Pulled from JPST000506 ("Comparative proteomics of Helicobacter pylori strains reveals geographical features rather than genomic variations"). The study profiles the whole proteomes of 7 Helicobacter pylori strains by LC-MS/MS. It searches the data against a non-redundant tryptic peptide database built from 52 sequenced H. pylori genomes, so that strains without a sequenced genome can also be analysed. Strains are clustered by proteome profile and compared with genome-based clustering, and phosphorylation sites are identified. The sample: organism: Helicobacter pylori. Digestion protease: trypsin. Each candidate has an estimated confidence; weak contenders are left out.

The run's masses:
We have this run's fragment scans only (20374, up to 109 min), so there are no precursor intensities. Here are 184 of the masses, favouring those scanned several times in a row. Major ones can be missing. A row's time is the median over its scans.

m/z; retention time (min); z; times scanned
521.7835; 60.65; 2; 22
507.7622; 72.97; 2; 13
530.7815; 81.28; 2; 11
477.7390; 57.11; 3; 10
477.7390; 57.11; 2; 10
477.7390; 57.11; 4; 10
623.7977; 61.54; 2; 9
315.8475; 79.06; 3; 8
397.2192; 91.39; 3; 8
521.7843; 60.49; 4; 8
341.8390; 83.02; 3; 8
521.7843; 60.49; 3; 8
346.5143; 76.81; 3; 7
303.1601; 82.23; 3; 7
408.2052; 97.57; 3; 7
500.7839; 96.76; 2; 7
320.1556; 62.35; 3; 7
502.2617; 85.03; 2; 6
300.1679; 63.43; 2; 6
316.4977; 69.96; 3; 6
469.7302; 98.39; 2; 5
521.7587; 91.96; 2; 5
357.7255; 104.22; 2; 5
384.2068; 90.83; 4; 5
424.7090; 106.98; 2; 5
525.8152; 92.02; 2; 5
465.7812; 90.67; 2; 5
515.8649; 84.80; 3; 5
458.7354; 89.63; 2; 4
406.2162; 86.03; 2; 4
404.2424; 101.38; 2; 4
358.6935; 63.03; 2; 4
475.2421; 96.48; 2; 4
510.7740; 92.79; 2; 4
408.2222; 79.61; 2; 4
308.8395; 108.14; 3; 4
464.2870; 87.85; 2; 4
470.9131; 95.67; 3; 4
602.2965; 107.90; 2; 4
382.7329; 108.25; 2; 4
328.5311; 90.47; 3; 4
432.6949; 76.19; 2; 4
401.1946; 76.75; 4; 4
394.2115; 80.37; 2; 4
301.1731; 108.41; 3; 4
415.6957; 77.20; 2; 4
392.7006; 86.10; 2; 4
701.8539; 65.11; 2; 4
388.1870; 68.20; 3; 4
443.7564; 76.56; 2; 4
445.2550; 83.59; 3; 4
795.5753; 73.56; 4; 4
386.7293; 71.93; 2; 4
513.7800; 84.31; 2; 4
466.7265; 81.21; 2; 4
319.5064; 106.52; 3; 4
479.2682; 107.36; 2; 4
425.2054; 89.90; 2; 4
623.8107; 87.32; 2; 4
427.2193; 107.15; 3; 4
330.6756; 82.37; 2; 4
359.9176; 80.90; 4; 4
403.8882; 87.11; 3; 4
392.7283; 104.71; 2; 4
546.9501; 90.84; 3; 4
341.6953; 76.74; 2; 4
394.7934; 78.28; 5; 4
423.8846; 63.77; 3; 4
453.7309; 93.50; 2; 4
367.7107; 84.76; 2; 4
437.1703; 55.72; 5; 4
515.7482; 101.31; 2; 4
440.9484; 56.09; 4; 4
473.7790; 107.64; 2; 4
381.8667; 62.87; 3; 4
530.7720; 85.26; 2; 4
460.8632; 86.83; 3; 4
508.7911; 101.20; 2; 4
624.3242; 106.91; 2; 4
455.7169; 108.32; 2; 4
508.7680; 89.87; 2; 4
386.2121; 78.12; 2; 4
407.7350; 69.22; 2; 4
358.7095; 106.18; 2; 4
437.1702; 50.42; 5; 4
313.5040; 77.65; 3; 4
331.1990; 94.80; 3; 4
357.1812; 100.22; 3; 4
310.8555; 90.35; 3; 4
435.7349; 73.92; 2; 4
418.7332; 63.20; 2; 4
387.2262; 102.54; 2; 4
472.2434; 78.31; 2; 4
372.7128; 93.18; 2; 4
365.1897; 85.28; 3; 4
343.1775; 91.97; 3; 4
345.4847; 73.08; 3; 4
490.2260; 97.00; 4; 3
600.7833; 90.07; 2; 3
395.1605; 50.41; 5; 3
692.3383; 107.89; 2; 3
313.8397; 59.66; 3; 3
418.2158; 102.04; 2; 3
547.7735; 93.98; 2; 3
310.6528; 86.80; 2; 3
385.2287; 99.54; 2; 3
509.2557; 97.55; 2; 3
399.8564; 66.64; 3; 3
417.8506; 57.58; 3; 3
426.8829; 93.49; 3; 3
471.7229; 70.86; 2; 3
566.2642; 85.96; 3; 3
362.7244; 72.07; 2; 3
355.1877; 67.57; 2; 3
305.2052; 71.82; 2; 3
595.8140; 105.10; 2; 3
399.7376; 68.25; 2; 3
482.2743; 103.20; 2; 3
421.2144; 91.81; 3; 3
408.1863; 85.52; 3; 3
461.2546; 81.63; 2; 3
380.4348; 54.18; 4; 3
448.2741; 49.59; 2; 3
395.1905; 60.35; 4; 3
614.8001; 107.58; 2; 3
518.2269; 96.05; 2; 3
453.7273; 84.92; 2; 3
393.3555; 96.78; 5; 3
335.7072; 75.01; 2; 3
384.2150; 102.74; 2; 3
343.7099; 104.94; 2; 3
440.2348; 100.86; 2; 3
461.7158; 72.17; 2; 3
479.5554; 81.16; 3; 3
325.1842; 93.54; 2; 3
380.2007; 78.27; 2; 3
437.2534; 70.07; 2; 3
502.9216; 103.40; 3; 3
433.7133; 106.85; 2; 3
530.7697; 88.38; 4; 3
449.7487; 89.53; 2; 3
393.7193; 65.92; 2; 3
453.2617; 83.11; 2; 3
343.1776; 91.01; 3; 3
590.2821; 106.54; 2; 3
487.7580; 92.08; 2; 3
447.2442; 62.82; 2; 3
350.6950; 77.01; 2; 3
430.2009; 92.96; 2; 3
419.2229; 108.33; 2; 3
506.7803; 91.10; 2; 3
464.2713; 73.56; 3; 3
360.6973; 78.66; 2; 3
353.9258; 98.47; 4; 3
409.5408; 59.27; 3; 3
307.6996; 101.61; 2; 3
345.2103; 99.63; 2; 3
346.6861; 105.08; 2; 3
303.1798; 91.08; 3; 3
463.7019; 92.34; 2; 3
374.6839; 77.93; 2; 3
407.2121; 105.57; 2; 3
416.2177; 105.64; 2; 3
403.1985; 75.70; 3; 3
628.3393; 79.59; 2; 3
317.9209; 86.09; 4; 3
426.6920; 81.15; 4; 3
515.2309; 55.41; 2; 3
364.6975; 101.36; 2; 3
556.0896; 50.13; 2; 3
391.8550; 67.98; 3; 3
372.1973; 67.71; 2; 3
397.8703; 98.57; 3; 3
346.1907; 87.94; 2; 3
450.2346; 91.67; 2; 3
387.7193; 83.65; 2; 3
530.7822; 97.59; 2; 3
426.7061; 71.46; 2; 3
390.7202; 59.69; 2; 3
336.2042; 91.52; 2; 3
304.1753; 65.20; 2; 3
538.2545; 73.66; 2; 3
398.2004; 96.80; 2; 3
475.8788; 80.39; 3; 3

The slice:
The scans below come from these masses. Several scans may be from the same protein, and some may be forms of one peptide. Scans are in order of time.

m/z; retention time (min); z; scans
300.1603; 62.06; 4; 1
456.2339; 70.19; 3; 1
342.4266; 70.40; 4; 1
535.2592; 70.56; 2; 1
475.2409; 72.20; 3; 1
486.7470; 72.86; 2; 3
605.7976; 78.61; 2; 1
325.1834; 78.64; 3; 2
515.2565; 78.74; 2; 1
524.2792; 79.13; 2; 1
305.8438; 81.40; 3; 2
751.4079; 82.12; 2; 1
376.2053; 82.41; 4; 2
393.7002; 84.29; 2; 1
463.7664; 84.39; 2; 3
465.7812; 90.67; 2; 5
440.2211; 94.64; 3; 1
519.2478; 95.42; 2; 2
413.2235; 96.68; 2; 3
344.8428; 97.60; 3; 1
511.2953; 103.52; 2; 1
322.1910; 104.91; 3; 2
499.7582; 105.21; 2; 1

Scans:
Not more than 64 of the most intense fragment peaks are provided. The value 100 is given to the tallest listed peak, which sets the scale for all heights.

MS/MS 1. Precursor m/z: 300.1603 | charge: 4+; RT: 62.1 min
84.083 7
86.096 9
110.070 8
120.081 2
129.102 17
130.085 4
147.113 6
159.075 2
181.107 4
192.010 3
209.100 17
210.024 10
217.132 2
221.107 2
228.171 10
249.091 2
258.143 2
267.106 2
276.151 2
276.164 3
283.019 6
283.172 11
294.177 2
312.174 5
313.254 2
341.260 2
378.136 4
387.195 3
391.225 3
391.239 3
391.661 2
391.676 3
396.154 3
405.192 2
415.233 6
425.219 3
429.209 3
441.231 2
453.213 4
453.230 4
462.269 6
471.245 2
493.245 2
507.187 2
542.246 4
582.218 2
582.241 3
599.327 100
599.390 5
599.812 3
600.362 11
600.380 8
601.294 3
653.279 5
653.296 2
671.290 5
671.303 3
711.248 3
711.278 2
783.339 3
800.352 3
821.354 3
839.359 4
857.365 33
Putative IDs: {"KVLGEEHEEK": "fairly confident"}
From: Bifunctional DNA-directed RNA polymerase subunit beta-beta' (rpoBC, O25806)
Ions assigned:
86.096: imm L/I
110.070: imm H
129.102: y1-H2O
130.085: y1-NH3
147.113: y1
228.171: b2
258.143: y2-H2O
276.151: y2
313.254: a3
341.260: b3
387.195: y3-H2O
391.676: y6-H2O 2+
396.154: internal EEH
405.192: y3
453.230: b8-NH3 2+
542.246: y4
653.296: y5-H2O
671.303: y5
800.352: y6
839.359: y7-H2O
857.365: y7

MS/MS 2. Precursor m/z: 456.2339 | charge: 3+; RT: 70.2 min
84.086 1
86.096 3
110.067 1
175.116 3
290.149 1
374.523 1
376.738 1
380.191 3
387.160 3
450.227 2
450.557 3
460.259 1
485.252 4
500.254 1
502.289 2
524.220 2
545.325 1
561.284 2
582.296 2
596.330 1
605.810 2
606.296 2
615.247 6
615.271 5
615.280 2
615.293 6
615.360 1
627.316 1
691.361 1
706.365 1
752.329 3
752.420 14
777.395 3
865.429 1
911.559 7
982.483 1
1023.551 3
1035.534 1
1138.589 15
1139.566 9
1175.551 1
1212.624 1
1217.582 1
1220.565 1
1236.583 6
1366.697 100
Putative IDs: {"IDDRDHLGNRR": "confident"}
From: Bifunctional DNA-directed RNA polymerase subunit beta-beta' (rpoBC, O25806)
Ions assigned:
86.096: imm L/I
175.116: y1
387.160: internal DDR
450.227: precursor-H2O 3+
450.557: precursor-NH3 3+
485.252: y4-NH3
500.254: b4
502.289: y4
524.220: internal DRDH
561.284: y9-NH3 2+
615.271: b5
615.360: y5
627.316: y10 2+
752.329: b6
752.420: y6
865.429: b7
1023.551: y8
1138.589: y9
1175.551: b10-NH3
1236.583: y10-NH3
1366.697: precursor

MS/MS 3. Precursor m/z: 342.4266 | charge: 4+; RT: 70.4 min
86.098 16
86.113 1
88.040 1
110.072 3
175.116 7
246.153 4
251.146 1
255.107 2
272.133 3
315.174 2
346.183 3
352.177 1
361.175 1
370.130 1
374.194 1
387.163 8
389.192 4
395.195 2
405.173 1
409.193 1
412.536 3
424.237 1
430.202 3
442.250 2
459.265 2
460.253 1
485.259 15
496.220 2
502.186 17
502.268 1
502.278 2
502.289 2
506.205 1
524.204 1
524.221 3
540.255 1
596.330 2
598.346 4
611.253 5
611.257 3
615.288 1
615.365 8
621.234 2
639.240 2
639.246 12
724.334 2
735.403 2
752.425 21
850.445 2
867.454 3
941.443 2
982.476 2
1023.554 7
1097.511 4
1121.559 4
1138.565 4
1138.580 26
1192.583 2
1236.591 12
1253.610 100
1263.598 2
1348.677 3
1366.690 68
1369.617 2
The same neutral mass as scan 2, in a different charge state and at about the same time. The peaks in common include scan 2's y1, y4, y5, y6, y8 and y9.
Putative IDs: {"IDDRDHLGNRR": "confident"}
From: Bifunctional DNA-directed RNA polymerase subunit beta-beta' (rpoBC, O25806)
Ions assigned:
86.098: imm L/I
88.040: imm D
110.072: imm H
175.116: y1
272.133: internal DR
387.163: internal DDR
409.193: internal RDH
485.259: y4-NH3
502.186: internal DDRD
502.289: y4
524.221: internal DRDH
598.346: y5-NH3
615.365: y5
735.403: y6-NH3
752.425: y6
867.454: y7
1023.554: y8
1121.559: y9-NH3
1138.580: y9
1192.583: b10
1236.591: y10-NH3
1253.610: y10
1366.690: precursor

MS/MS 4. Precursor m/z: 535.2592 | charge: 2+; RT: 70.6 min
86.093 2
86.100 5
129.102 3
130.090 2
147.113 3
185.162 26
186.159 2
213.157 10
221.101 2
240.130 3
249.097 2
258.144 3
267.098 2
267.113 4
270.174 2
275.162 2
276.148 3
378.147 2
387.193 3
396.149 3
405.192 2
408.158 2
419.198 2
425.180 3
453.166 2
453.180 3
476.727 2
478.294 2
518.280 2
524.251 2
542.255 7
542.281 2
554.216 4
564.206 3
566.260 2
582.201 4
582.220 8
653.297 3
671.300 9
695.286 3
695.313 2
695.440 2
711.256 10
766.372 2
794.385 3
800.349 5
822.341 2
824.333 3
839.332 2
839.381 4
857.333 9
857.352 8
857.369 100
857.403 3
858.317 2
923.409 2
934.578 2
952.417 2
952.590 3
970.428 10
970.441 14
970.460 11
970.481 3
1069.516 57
Compared with scan 1, this peptide measures about 128.11 Da lighter. The peaks in common include scan 1's y1, y3, y4, y5, y6 and y7. Shifted by that mass: that scan's b3 to 213.157 (b2 here).
Putative IDs: {"VLGEEHEEK": "confident"}
From: Bifunctional DNA-directed RNA polymerase subunit beta-beta' (rpoBC, O25806)
Ions assigned:
129.102: y1-H2O
147.113: y1
185.162: a2
213.157: b2
258.144: y2-H2O
387.193: y3-H2O
396.149: internal EEH
405.192: y3
476.727: y8-H2O 2+
524.251: y4-H2O
542.255: y4
653.297: y5-H2O
671.300: y5
800.349: y6
857.369: y7
923.409: b8
970.441: y8
1069.516: precursor

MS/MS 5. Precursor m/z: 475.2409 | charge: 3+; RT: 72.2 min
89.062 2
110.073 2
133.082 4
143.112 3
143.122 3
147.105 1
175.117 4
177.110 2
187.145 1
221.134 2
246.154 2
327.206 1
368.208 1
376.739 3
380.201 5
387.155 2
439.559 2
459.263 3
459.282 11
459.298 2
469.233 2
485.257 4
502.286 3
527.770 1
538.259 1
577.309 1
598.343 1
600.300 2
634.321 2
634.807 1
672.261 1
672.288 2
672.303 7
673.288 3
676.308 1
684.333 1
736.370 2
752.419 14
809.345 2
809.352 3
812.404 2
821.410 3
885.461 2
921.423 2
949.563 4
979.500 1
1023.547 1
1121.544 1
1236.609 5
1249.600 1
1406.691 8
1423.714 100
Compared with scan 2, the neutral mass is about 57.02 Da heavier. Recurring here: scan 2's y1, y4, y6 and y8. Moved by the same mass: scan 2's b5 to 672.288, b6 to 809.352.
Putative IDs: {"[+57.0215]-IDDRDHLGNRR": "leaning"}
From: Bifunctional DNA-directed RNA polymerase subunit beta-beta' (rpoBC, O25806), if the peptide is right
Ions assigned:
110.073: imm H
175.117: y1
368.208: y6-NH3 2+
469.233: precursor-H2O 3+
485.257: y4-NH3
502.286: y4
598.343: y5-NH3
672.288: b5
752.419: y6
809.352: b6
1023.547: y8
1121.544: y9-NH3
1249.600: b10

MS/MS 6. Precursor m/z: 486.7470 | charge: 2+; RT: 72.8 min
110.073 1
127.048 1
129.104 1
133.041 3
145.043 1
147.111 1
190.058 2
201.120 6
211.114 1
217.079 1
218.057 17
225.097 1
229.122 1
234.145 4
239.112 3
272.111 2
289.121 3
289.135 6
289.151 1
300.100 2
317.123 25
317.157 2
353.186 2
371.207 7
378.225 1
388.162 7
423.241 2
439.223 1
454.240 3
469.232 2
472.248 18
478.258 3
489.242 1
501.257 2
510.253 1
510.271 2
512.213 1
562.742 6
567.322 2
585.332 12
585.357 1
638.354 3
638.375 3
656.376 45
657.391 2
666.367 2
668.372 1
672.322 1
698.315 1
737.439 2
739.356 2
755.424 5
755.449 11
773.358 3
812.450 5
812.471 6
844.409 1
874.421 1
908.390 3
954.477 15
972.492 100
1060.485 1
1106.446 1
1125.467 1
Putative IDs: {"C[+57.0215]GVAITHSK": "confident"}
From: Bifunctional DNA-directed RNA polymerase subunit beta-beta' (rpoBC, O25806)
Ions assigned:
110.073: imm H
129.104: y1-H2O
133.041: a1
147.111: y1
218.057: b2
225.097: internal HS
234.145: y2
289.135: a3
317.123: b3
353.186: y3-H2O
371.207: y3
378.225: y7 2+
388.162: b4
454.240: y4-H2O
472.248: y4
501.257: b5
567.322: y5-H2O
585.332: y5
638.354: y6-H2O
656.376: y6
737.439: y7-H2O
739.356: b7
755.449: y7
812.471: y8
972.492: precursor

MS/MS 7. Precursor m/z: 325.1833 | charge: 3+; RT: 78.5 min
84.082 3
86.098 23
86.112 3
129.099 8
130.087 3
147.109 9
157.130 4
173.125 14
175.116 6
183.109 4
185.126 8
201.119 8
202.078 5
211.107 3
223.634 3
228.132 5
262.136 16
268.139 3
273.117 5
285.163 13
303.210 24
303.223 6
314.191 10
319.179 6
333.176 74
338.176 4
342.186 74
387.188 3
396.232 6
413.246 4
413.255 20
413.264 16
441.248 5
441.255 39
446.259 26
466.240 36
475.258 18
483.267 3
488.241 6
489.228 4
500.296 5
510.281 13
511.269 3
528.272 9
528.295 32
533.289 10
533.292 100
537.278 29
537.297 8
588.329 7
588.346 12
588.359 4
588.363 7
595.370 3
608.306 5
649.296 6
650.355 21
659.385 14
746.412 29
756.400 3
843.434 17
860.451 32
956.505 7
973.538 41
Putative IDs: {"RQGVSIADK": "confident"}
From: Bifunctional DNA-directed RNA polymerase subunit beta-beta' (rpoBC, O25806)
Ions assigned:
86.098: imm L/I
130.087: y1-NH3
185.126: internal IA
223.634: y4 2+
262.136: y2
268.139: b2-NH3
285.163: b2
314.191: a3
319.179: precursor-H2O 3+
333.176: y3
342.186: b3
387.188: internal SIAD
441.255: b4
446.259: y4
500.296: a5
510.281: b5-H2O
511.269: b5-NH3
528.295: b5
533.292: y5
973.538: precursor

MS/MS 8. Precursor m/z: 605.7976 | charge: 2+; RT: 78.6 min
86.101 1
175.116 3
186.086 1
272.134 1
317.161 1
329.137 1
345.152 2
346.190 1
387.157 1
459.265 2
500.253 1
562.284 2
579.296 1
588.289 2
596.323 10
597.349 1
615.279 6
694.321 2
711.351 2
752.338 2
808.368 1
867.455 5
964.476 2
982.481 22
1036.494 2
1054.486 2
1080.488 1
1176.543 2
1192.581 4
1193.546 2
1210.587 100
Relative to scan 3, this peptide measures about 156.10 Da lighter. Shared peaks include scan 3's y1. Moved by the same mass: that scan's b10 to 1036.494 (b9 here), y5 to 459.265 (y4 here), y6 to 596.323 (y5 here), y7 to 711.351 (y6 here), y8 to 867.455 (y7 here).
Putative IDs: {"IDDRDHLGNR": "confident"}
From: Bifunctional DNA-directed RNA polymerase subunit beta-beta' (rpoBC, O25806)
Ions assigned:
175.116: y1
272.134: y2-NH3
459.265: y4
500.253: b4
579.296: y5-NH3
596.323: y5
615.279: b5
694.321: y6-NH3
711.351: y6
752.338: b6
867.455: y7
964.476: y8-H2O
982.481: y8
1036.494: b9
1080.488: y9-NH3
1210.587: precursor

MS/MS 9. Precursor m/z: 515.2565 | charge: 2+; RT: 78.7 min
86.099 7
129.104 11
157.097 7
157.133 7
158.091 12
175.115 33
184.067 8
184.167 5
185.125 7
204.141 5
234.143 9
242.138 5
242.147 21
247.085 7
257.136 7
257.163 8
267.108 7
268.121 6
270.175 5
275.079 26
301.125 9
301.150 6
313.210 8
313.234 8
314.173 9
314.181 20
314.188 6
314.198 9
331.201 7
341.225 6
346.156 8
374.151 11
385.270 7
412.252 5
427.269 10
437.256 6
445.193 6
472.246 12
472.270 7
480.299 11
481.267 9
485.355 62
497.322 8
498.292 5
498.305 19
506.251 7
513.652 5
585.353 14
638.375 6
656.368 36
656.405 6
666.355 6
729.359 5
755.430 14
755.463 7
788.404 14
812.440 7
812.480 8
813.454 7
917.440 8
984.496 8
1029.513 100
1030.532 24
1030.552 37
Putative IDs: {"[+57.0215]-C[+57.0215]GVAITHSK": "tentative"}
From: Bifunctional DNA-directed RNA polymerase subunit beta-beta' (rpoBC, O25806), if the peptide is right
Ions assigned:
234.143: y2
247.085: a2
275.079: b2
346.156: a3
374.151: b3
445.193: b4
472.246: y4
506.251: precursor-H2O 2+
656.368: y6
755.430: y7
1029.513: precursor

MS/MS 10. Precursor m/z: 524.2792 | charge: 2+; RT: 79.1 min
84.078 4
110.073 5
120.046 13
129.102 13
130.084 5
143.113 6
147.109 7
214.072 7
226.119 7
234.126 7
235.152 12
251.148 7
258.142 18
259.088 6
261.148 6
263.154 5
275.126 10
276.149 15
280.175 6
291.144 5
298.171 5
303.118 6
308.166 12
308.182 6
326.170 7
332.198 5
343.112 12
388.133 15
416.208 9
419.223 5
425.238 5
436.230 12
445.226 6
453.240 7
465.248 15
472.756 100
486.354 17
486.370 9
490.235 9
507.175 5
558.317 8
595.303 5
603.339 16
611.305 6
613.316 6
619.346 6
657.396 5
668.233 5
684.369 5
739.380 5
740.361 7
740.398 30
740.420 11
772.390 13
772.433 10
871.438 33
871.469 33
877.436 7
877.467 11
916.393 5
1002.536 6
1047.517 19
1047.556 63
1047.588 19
Putative IDs: {"[+57.0215]-LHHLVDEK": "tentative", "LH[+57.0215]HLVDEK": "doubtful"}
The doubt is over which residue is modified.
From: Bifunctional DNA-directed RNA polymerase subunit beta-beta' (rpoBC, O25806)
Ions assigned under the best match:
110.073: imm H
129.102: y1-H2O
130.084: y1-NH3
258.142: y2-H2O
280.175: a2
308.166: b2
445.226: b3
558.317: b4
603.339: y5
657.396: b5
740.398: y6
877.467: y7

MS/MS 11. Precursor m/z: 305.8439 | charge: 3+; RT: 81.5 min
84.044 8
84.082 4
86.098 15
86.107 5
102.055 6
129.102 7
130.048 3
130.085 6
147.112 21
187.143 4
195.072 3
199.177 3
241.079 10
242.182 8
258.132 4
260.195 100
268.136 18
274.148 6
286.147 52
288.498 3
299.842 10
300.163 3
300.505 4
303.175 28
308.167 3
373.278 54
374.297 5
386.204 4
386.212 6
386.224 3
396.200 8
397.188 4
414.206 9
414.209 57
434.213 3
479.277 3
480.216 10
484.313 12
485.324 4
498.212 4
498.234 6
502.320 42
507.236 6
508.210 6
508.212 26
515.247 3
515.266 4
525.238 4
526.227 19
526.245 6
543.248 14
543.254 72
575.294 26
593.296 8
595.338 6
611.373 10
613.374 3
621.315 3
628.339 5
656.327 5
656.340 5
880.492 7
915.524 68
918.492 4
Putative IDs: {"REQEILK": "confident"}
From: chorismate mutase (HG562_01720, A0AAE7P683)
Ions assigned:
84.044: imm E-H2O
86.098: imm L/I
102.055: imm E
129.102: y1-H2O
130.085: y1-NH3
147.112: y1
187.143: y3 2+
260.195: y2
268.136: b2-H2O
286.147: b2
299.842: precursor-H2O 3+
373.278: y3
386.212: a3
396.200: b3-H2O
414.209: b3
484.313: y4-H2O
502.320: y4
525.238: b4-H2O
526.227: b4-NH3
543.254: b4
628.339: a5
656.340: b5
915.524: precursor

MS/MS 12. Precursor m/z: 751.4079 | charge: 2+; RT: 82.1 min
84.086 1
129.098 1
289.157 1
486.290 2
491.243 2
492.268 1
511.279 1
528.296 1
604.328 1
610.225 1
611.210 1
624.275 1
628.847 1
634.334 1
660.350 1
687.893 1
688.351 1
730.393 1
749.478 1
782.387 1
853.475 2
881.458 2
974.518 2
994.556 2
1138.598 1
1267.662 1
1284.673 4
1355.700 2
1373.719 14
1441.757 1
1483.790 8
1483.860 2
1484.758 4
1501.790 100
Putative IDs: {"RTNRPSSVISGEAK": "fairly confident"}
From: Acetyl-coenzyme A carboxylase carboxyl transferase subunit beta (accD, A0ABD6QZ37)
Ions assigned:
491.243: y5
511.279: b4-NH3
528.296: b4
604.328: y6
634.334: b12-NH3 2+
782.387: b7-NH3
881.458: b8-NH3
974.518: y10
994.556: b9-NH3
1138.598: b11-NH3
1267.662: b12-NH3
1284.673: b12
1355.700: b13

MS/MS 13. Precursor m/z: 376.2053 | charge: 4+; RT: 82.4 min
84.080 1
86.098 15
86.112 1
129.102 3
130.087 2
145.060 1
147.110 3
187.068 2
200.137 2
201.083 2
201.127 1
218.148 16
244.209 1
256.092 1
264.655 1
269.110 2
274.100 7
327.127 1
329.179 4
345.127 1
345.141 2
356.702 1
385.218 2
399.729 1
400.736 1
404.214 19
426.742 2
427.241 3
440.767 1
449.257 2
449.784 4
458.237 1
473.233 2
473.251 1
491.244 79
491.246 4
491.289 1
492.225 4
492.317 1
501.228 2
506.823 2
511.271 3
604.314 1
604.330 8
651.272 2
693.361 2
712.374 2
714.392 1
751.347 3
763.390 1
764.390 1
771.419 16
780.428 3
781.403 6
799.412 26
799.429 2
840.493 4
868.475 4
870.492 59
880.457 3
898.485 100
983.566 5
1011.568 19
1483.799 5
Putative IDs: {"RTNRPSSVISGEAK": "confident"}
From: Acetyl-coenzyme A carboxylase carboxyl transferase subunit beta (accD, A0ABD6QZ37)
Ions assigned:
84.080: imm K-NH3
86.098: imm L/I
129.102: y1-H2O
130.087: y1-NH3
145.060: internal SG
200.137: y2-H2O
201.127: y2-NH3
218.148: y2
264.655: b4 2+
329.179: y3-H2O
345.141: internal SGEA
356.702: b6 2+
404.214: y4
473.233: y5-H2O
491.246: y5
511.271: b4-NH3
604.330: y6
712.374: b6
771.419: a7
781.403: b7-H2O
799.412: b7
870.492: a8
898.485: b8
1011.568: b9

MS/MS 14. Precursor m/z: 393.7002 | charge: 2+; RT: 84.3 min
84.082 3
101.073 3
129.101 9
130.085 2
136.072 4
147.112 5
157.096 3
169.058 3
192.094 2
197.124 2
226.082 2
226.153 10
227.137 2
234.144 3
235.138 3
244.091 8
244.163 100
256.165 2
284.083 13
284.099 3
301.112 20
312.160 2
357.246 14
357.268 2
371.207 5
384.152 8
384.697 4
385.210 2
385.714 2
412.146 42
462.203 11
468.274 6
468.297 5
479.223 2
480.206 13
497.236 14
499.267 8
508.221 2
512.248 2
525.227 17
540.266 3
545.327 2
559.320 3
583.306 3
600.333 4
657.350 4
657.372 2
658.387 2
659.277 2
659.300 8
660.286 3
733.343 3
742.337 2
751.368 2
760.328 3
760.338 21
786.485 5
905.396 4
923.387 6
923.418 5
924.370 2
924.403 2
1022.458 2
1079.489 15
Putative IDs: {"EGDQIPK": "fairly confident"}
From: Bifunctional DNA-directed RNA polymerase subunit beta-beta' (rpoBC, O25806)
Ions assigned:
129.101: y1-H2O
130.085: y1-NH3
147.112: y1
169.058: b2-H2O
226.153: y2-H2O
227.137: y2-NH3
244.091: internal DQ
244.163: y2
284.083: b3-H2O
301.112: internal GDQ
357.246: y3
384.697: precursor-H2O 2+
412.146: b4-H2O
468.274: y4-NH3
525.227: b5-H2O
583.306: y5-NH3
600.333: y5
657.350: y6
Likely co-fragmented peptide: VGVYTC[+57.0215]GAHSK (3+), giving b2 157.096, y2 234.144, b3 256.165, y7 760.338, y9 1022.458, y10 1079.489

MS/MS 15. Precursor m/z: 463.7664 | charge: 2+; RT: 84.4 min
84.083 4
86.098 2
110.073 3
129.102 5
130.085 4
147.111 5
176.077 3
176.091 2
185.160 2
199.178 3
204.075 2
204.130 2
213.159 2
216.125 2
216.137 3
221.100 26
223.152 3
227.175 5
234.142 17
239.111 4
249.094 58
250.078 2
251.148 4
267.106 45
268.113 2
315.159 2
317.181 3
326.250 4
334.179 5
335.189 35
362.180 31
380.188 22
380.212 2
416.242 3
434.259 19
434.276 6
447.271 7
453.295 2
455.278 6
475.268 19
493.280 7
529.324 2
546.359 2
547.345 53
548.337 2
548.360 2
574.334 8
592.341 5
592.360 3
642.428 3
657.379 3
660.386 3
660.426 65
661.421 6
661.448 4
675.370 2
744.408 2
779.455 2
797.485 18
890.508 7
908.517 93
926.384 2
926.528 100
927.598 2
Putative IDs: {"EHIIVTSK": "confident"}
From: Bifunctional DNA-directed RNA polymerase subunit beta-beta' (rpoBC, O25806)
Ions assigned:
86.098: imm L/I
110.073: imm H
129.102: y1-H2O
130.085: y1-NH3
147.111: y1
199.178: internal II-CO
213.159: internal IV
216.137: y2-H2O
223.152: internal HI-CO
227.175: internal II
234.142: y2
239.111: a2
249.094: b2-H2O
251.148: internal HI
267.106: b2
317.181: y3-H2O
335.189: y3
362.180: b3-H2O
380.188: b3
416.242: y4-H2O
434.259: y4
475.268: b4-H2O
493.280: b4
529.324: y5-H2O
547.345: y5
574.334: b5-H2O
592.341: b5
642.428: y6-H2O
660.426: y6
675.370: b6-H2O
797.485: y7
926.528: precursor

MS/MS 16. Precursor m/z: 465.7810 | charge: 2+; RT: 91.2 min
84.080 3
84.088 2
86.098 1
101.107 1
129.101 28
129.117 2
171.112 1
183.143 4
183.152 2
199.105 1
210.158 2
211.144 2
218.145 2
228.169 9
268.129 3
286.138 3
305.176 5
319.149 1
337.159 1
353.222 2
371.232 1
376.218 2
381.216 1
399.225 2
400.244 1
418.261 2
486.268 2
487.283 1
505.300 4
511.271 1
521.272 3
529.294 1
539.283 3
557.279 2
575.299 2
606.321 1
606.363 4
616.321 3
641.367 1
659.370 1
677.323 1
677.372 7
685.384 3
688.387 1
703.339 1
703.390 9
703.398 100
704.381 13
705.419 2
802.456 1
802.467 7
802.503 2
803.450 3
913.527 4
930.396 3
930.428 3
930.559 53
Putative IDs: {"KVPTSLSAK": "leaning"}
From: a variant or close relative of Cag pathogenicity island protein (cagA, Q9RF16), if the peptide is right
Ions assigned:
84.080: imm K-NH3
86.098: imm L/I
101.107: a1
129.101: y1-H2O
210.158: b2-H2O
211.144: b2-NH3
228.169: b2
268.129: internal PTS-H2O
286.138: internal PTS
399.225: internal PTSL
418.261: y4
487.283: y5-H2O
505.300: y5
685.384: y7-H2O
703.398: y7
802.467: y8
930.559: precursor

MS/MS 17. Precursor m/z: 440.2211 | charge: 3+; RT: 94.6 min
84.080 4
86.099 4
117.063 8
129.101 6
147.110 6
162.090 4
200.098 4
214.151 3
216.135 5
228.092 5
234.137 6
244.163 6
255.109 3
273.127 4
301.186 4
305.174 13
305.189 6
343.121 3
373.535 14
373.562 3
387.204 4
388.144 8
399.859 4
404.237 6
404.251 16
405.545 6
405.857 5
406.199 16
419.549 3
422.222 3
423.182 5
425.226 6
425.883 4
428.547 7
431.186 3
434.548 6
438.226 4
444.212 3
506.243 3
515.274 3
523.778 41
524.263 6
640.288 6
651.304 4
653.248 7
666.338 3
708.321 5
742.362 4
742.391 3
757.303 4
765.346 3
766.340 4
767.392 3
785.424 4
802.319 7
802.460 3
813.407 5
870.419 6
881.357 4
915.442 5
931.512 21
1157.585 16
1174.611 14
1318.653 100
Putative IDs: {"[+57.0215]-SQDEREIVASK": "fairly confident"}
From: Bifunctional DNA-directed RNA polymerase subunit beta-beta' (rpoBC, O25806)
Ions assigned:
84.080: imm K-NH3
86.099: imm L/I
129.101: y1-H2O
147.110: y1
216.135: y2-H2O
255.109: b2-H2O
305.174: y3
388.144: b3
404.251: y4
434.548: precursor-NH3 3+
515.274: y9-NH3 2+
523.778: y9 2+
802.319: b6
802.460: y7
931.512: y8
1157.585: y10-NH3
1174.611: y10
1318.653: precursor

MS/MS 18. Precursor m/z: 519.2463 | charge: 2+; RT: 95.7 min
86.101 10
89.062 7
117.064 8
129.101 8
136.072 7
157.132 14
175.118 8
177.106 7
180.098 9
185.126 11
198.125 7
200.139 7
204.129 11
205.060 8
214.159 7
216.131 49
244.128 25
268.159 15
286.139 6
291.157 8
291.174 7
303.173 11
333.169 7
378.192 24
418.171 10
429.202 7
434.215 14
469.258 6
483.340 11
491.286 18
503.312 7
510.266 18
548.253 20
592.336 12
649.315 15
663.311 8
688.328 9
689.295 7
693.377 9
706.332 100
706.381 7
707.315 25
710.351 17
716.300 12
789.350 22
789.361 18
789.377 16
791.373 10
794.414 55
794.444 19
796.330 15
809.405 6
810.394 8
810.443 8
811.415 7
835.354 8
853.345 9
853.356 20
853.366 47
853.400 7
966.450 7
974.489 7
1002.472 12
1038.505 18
Putative IDs: {"ALM[+15.9949]GTNMQR": "confident"}
From: Bifunctional DNA-directed RNA polymerase subunit beta-beta' (rpoBC, O25806)
Ions assigned:
157.132: a2
175.118: y1
185.126: b2
303.173: y2
418.171: y7-H2O 2+
434.215: y3
548.253: y4
649.315: y5
688.328: y6-H2O
689.295: y6-NH3
706.332: y6
789.361: y7-CH4SO
835.354: y7-H2O
853.366: y7
966.450: y8

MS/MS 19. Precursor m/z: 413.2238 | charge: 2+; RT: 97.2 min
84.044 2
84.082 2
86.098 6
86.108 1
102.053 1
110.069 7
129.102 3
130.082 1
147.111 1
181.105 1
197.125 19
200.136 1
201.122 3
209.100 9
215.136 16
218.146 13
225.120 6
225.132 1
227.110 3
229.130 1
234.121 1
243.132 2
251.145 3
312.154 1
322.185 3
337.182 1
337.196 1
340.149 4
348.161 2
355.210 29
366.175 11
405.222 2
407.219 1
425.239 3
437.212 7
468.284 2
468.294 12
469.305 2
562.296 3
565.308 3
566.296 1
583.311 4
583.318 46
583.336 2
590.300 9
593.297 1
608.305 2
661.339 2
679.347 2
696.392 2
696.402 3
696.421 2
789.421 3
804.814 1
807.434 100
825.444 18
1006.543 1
Putative IDs: {"ELDIHAK": "confident"}
From: Bifunctional DNA-directed RNA polymerase subunit beta-beta' (rpoBC, O25806)
Ions assigned:
84.044: imm E-H2O
86.098: imm L/I
102.053: a1
110.069: imm H
129.102: y1-H2O
147.111: y1
201.122: y2-NH3
215.136: a2
218.146: y2
225.120: b2-H2O
243.132: b2
322.185: internal IHA
337.196: y3-H2O
340.149: b3-H2O
355.210: y3
366.175: internal DIH
437.212: internal DIHA
468.294: y4
565.308: y5-H2O
566.296: y5-NH3
583.318: y5
590.300: b5-H2O
608.305: b5
661.339: b6-H2O
679.347: b6
696.402: y6
825.444: precursor

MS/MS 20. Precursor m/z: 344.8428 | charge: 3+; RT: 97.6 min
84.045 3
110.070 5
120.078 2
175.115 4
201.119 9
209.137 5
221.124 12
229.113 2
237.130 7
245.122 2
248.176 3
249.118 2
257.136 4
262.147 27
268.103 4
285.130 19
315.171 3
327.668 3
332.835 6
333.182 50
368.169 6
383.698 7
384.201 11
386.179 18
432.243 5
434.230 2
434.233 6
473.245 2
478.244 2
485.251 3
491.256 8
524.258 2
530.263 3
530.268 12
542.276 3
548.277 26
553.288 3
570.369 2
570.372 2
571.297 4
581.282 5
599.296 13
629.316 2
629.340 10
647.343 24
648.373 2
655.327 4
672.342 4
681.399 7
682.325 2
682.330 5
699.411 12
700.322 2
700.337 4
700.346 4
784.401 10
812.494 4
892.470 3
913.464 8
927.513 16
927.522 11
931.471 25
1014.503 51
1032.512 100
Putative IDs: {"TFHVGGTASR": "confident"}
From: Bifunctional DNA-directed RNA polymerase subunit beta-beta' (rpoBC, O25806)
Ions assigned:
110.070: imm H
120.078: imm F
175.115: y1
221.124: a2
237.130: y5-H2O 2+
245.122: y2-NH3
249.118: b2
257.136: internal FH-CO
262.147: y2
285.130: internal FH
315.171: y7-H2O 2+
333.182: y3
368.169: b3-H2O
383.698: y8-H2O 2+
384.201: internal FHV
386.179: b3
434.233: y4
473.245: y5-H2O
485.251: b4
491.256: y5
524.258: b5-H2O
530.268: y6-H2O
542.276: b5
548.277: y6
571.297: a6
581.282: b6-H2O
599.296: b6
629.340: y7-H2O
647.343: y7
672.342: a7
682.330: b7-H2O
700.337: b7
784.401: y8
913.464: y9-H2O
931.471: y9
1032.512: precursor

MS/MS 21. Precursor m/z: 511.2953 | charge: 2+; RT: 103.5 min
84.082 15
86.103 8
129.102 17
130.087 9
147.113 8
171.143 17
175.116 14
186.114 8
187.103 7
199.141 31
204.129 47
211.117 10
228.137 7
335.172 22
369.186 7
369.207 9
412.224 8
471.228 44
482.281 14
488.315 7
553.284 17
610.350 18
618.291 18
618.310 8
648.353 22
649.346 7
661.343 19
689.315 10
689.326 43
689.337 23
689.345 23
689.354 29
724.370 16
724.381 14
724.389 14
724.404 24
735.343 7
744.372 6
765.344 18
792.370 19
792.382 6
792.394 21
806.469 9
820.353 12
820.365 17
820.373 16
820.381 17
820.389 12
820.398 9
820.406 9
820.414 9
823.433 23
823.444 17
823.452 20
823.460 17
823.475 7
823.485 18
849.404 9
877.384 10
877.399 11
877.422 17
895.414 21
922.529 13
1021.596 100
Putative IDs: {"VVVNQLH[+57.0215]R": "tentative"}
From: Bifunctional DNA-directed RNA polymerase subunit beta-beta' (rpoBC, O25806), if the peptide is right
Ions assigned:
175.116: y1
199.141: b2
369.207: y2
412.224: y6 2+
482.281: y3
610.350: y4
724.381: y5
823.452: y6
922.529: y7

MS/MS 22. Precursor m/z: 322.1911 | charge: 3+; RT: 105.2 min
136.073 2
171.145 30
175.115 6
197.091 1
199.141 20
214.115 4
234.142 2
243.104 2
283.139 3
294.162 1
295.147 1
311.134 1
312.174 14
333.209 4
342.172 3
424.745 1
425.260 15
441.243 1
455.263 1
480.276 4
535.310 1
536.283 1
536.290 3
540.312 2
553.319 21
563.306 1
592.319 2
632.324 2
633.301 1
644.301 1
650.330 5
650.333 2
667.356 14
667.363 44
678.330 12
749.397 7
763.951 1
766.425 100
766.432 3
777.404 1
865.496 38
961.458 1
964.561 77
Putative IDs: {"VVVNQLHR": "confident"}
From: Bifunctional DNA-directed RNA polymerase subunit beta-beta' (rpoBC, O25806)
Ions assigned:
199.141: b2
295.147: y2-NH3
312.174: y2
424.745: y7-NH3 2+
425.260: y3
441.243: internal VVNQ
455.263: internal VNQL
535.310: y4-H2O
536.290: y4-NH3
540.312: b5
553.319: y4
650.333: y5-NH3
667.363: y5
749.397: y6-NH3
766.432: y6
865.496: y7
964.561: precursor

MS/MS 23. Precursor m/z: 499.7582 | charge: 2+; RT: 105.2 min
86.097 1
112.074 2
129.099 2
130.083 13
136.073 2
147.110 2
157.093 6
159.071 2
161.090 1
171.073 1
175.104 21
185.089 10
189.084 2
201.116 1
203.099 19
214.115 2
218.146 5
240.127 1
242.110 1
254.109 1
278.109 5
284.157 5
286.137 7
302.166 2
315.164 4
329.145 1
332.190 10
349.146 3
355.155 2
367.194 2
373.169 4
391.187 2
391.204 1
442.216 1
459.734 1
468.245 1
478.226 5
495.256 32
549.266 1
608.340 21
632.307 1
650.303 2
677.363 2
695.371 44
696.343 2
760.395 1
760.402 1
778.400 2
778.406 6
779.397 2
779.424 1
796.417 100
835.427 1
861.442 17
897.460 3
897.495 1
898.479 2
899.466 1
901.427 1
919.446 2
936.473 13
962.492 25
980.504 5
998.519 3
Putative IDs: {"TTTSIYNAK": "confident"}
From: Outer membrane protein (F7218_00640, A0A7K1NYW6)
Ions assigned:
86.097: imm L/I
136.073: imm Y
175.104: a2
185.089: b2-H2O
203.099: b2
218.146: y2
286.137: b3-H2O
315.164: y3-NH3
332.190: y3
373.169: b4-H2O
391.187: b4
478.226: y4-NH3
495.256: y4
608.340: y5
677.363: y6-H2O
695.371: y6
778.406: y7-H2O
779.397: y7-NH3
796.417: y7
897.460: y8
998.519: precursor

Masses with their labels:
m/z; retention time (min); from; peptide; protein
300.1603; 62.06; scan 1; KVLGEEHEEK; rpoBC
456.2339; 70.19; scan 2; IDDRDHLGNRR; rpoBC
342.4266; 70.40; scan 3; IDDRDHLGNRR; rpoBC
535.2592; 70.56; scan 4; VLGEEHEEK; rpoBC
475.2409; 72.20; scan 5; [+57.0215]-IDDRDHLGNRR (uncertain); rpoBC, if the peptide is right
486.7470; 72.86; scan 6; C[+57.0215]GVAITHSK; rpoBC
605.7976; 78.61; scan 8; IDDRDHLGNR; rpoBC
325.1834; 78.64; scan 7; RQGVSIADK; rpoBC
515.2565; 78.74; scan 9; [+57.0215]-C[+57.0215]GVAITHSK (only a guess); rpoBC, if the peptide is right
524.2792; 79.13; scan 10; [+57.0215]-LHHLVDEK (site uncertain); rpoBC
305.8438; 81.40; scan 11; REQEILK; chorismate mutase (A0AAE7P683)
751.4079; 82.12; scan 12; RTNRPSSVISGEAK; accD
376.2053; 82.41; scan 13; RTNRPSSVISGEAK; accD
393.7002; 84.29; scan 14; EGDQIPK; rpoBC
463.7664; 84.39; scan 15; EHIIVTSK; rpoBC
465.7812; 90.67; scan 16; KVPTSLSAK (uncertain); a variant or close relative of cagA, if the peptide is right
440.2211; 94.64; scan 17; [+57.0215]-SQDEREIVASK; rpoBC
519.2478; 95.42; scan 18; ALM[+15.9949]GTNMQR; rpoBC
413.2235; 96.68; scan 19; ELDIHAK; rpoBC
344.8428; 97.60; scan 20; TFHVGGTASR; rpoBC
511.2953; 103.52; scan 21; VVVNQLH[+57.0215]R (only a guess); rpoBC, if the peptide is right
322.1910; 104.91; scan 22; VVVNQLHR; rpoBC
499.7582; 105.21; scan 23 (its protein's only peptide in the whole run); TTTSIYNAK; Outer membrane protein (A0A7K1NYW6) (rests on one peptide)

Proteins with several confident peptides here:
- Scans 1, 2, 3, 4, 6, 7, 8, 10, 14, 15, 17, 18, 19, 20 and 22: 14 peptides of Bifunctional DNA-directed RNA polymerase subunit beta-beta' (rpoBC, O25806). These scans cover residues 147-154, 454-464, 693-701, 1007-1013, 1051-1060, 1267-1274, 1468-1476, 1930-1936, 2299-2319, 2684-2691 and 2753-2761 of its 2890 residues. Scans 5, 9 and 21 may belong here too.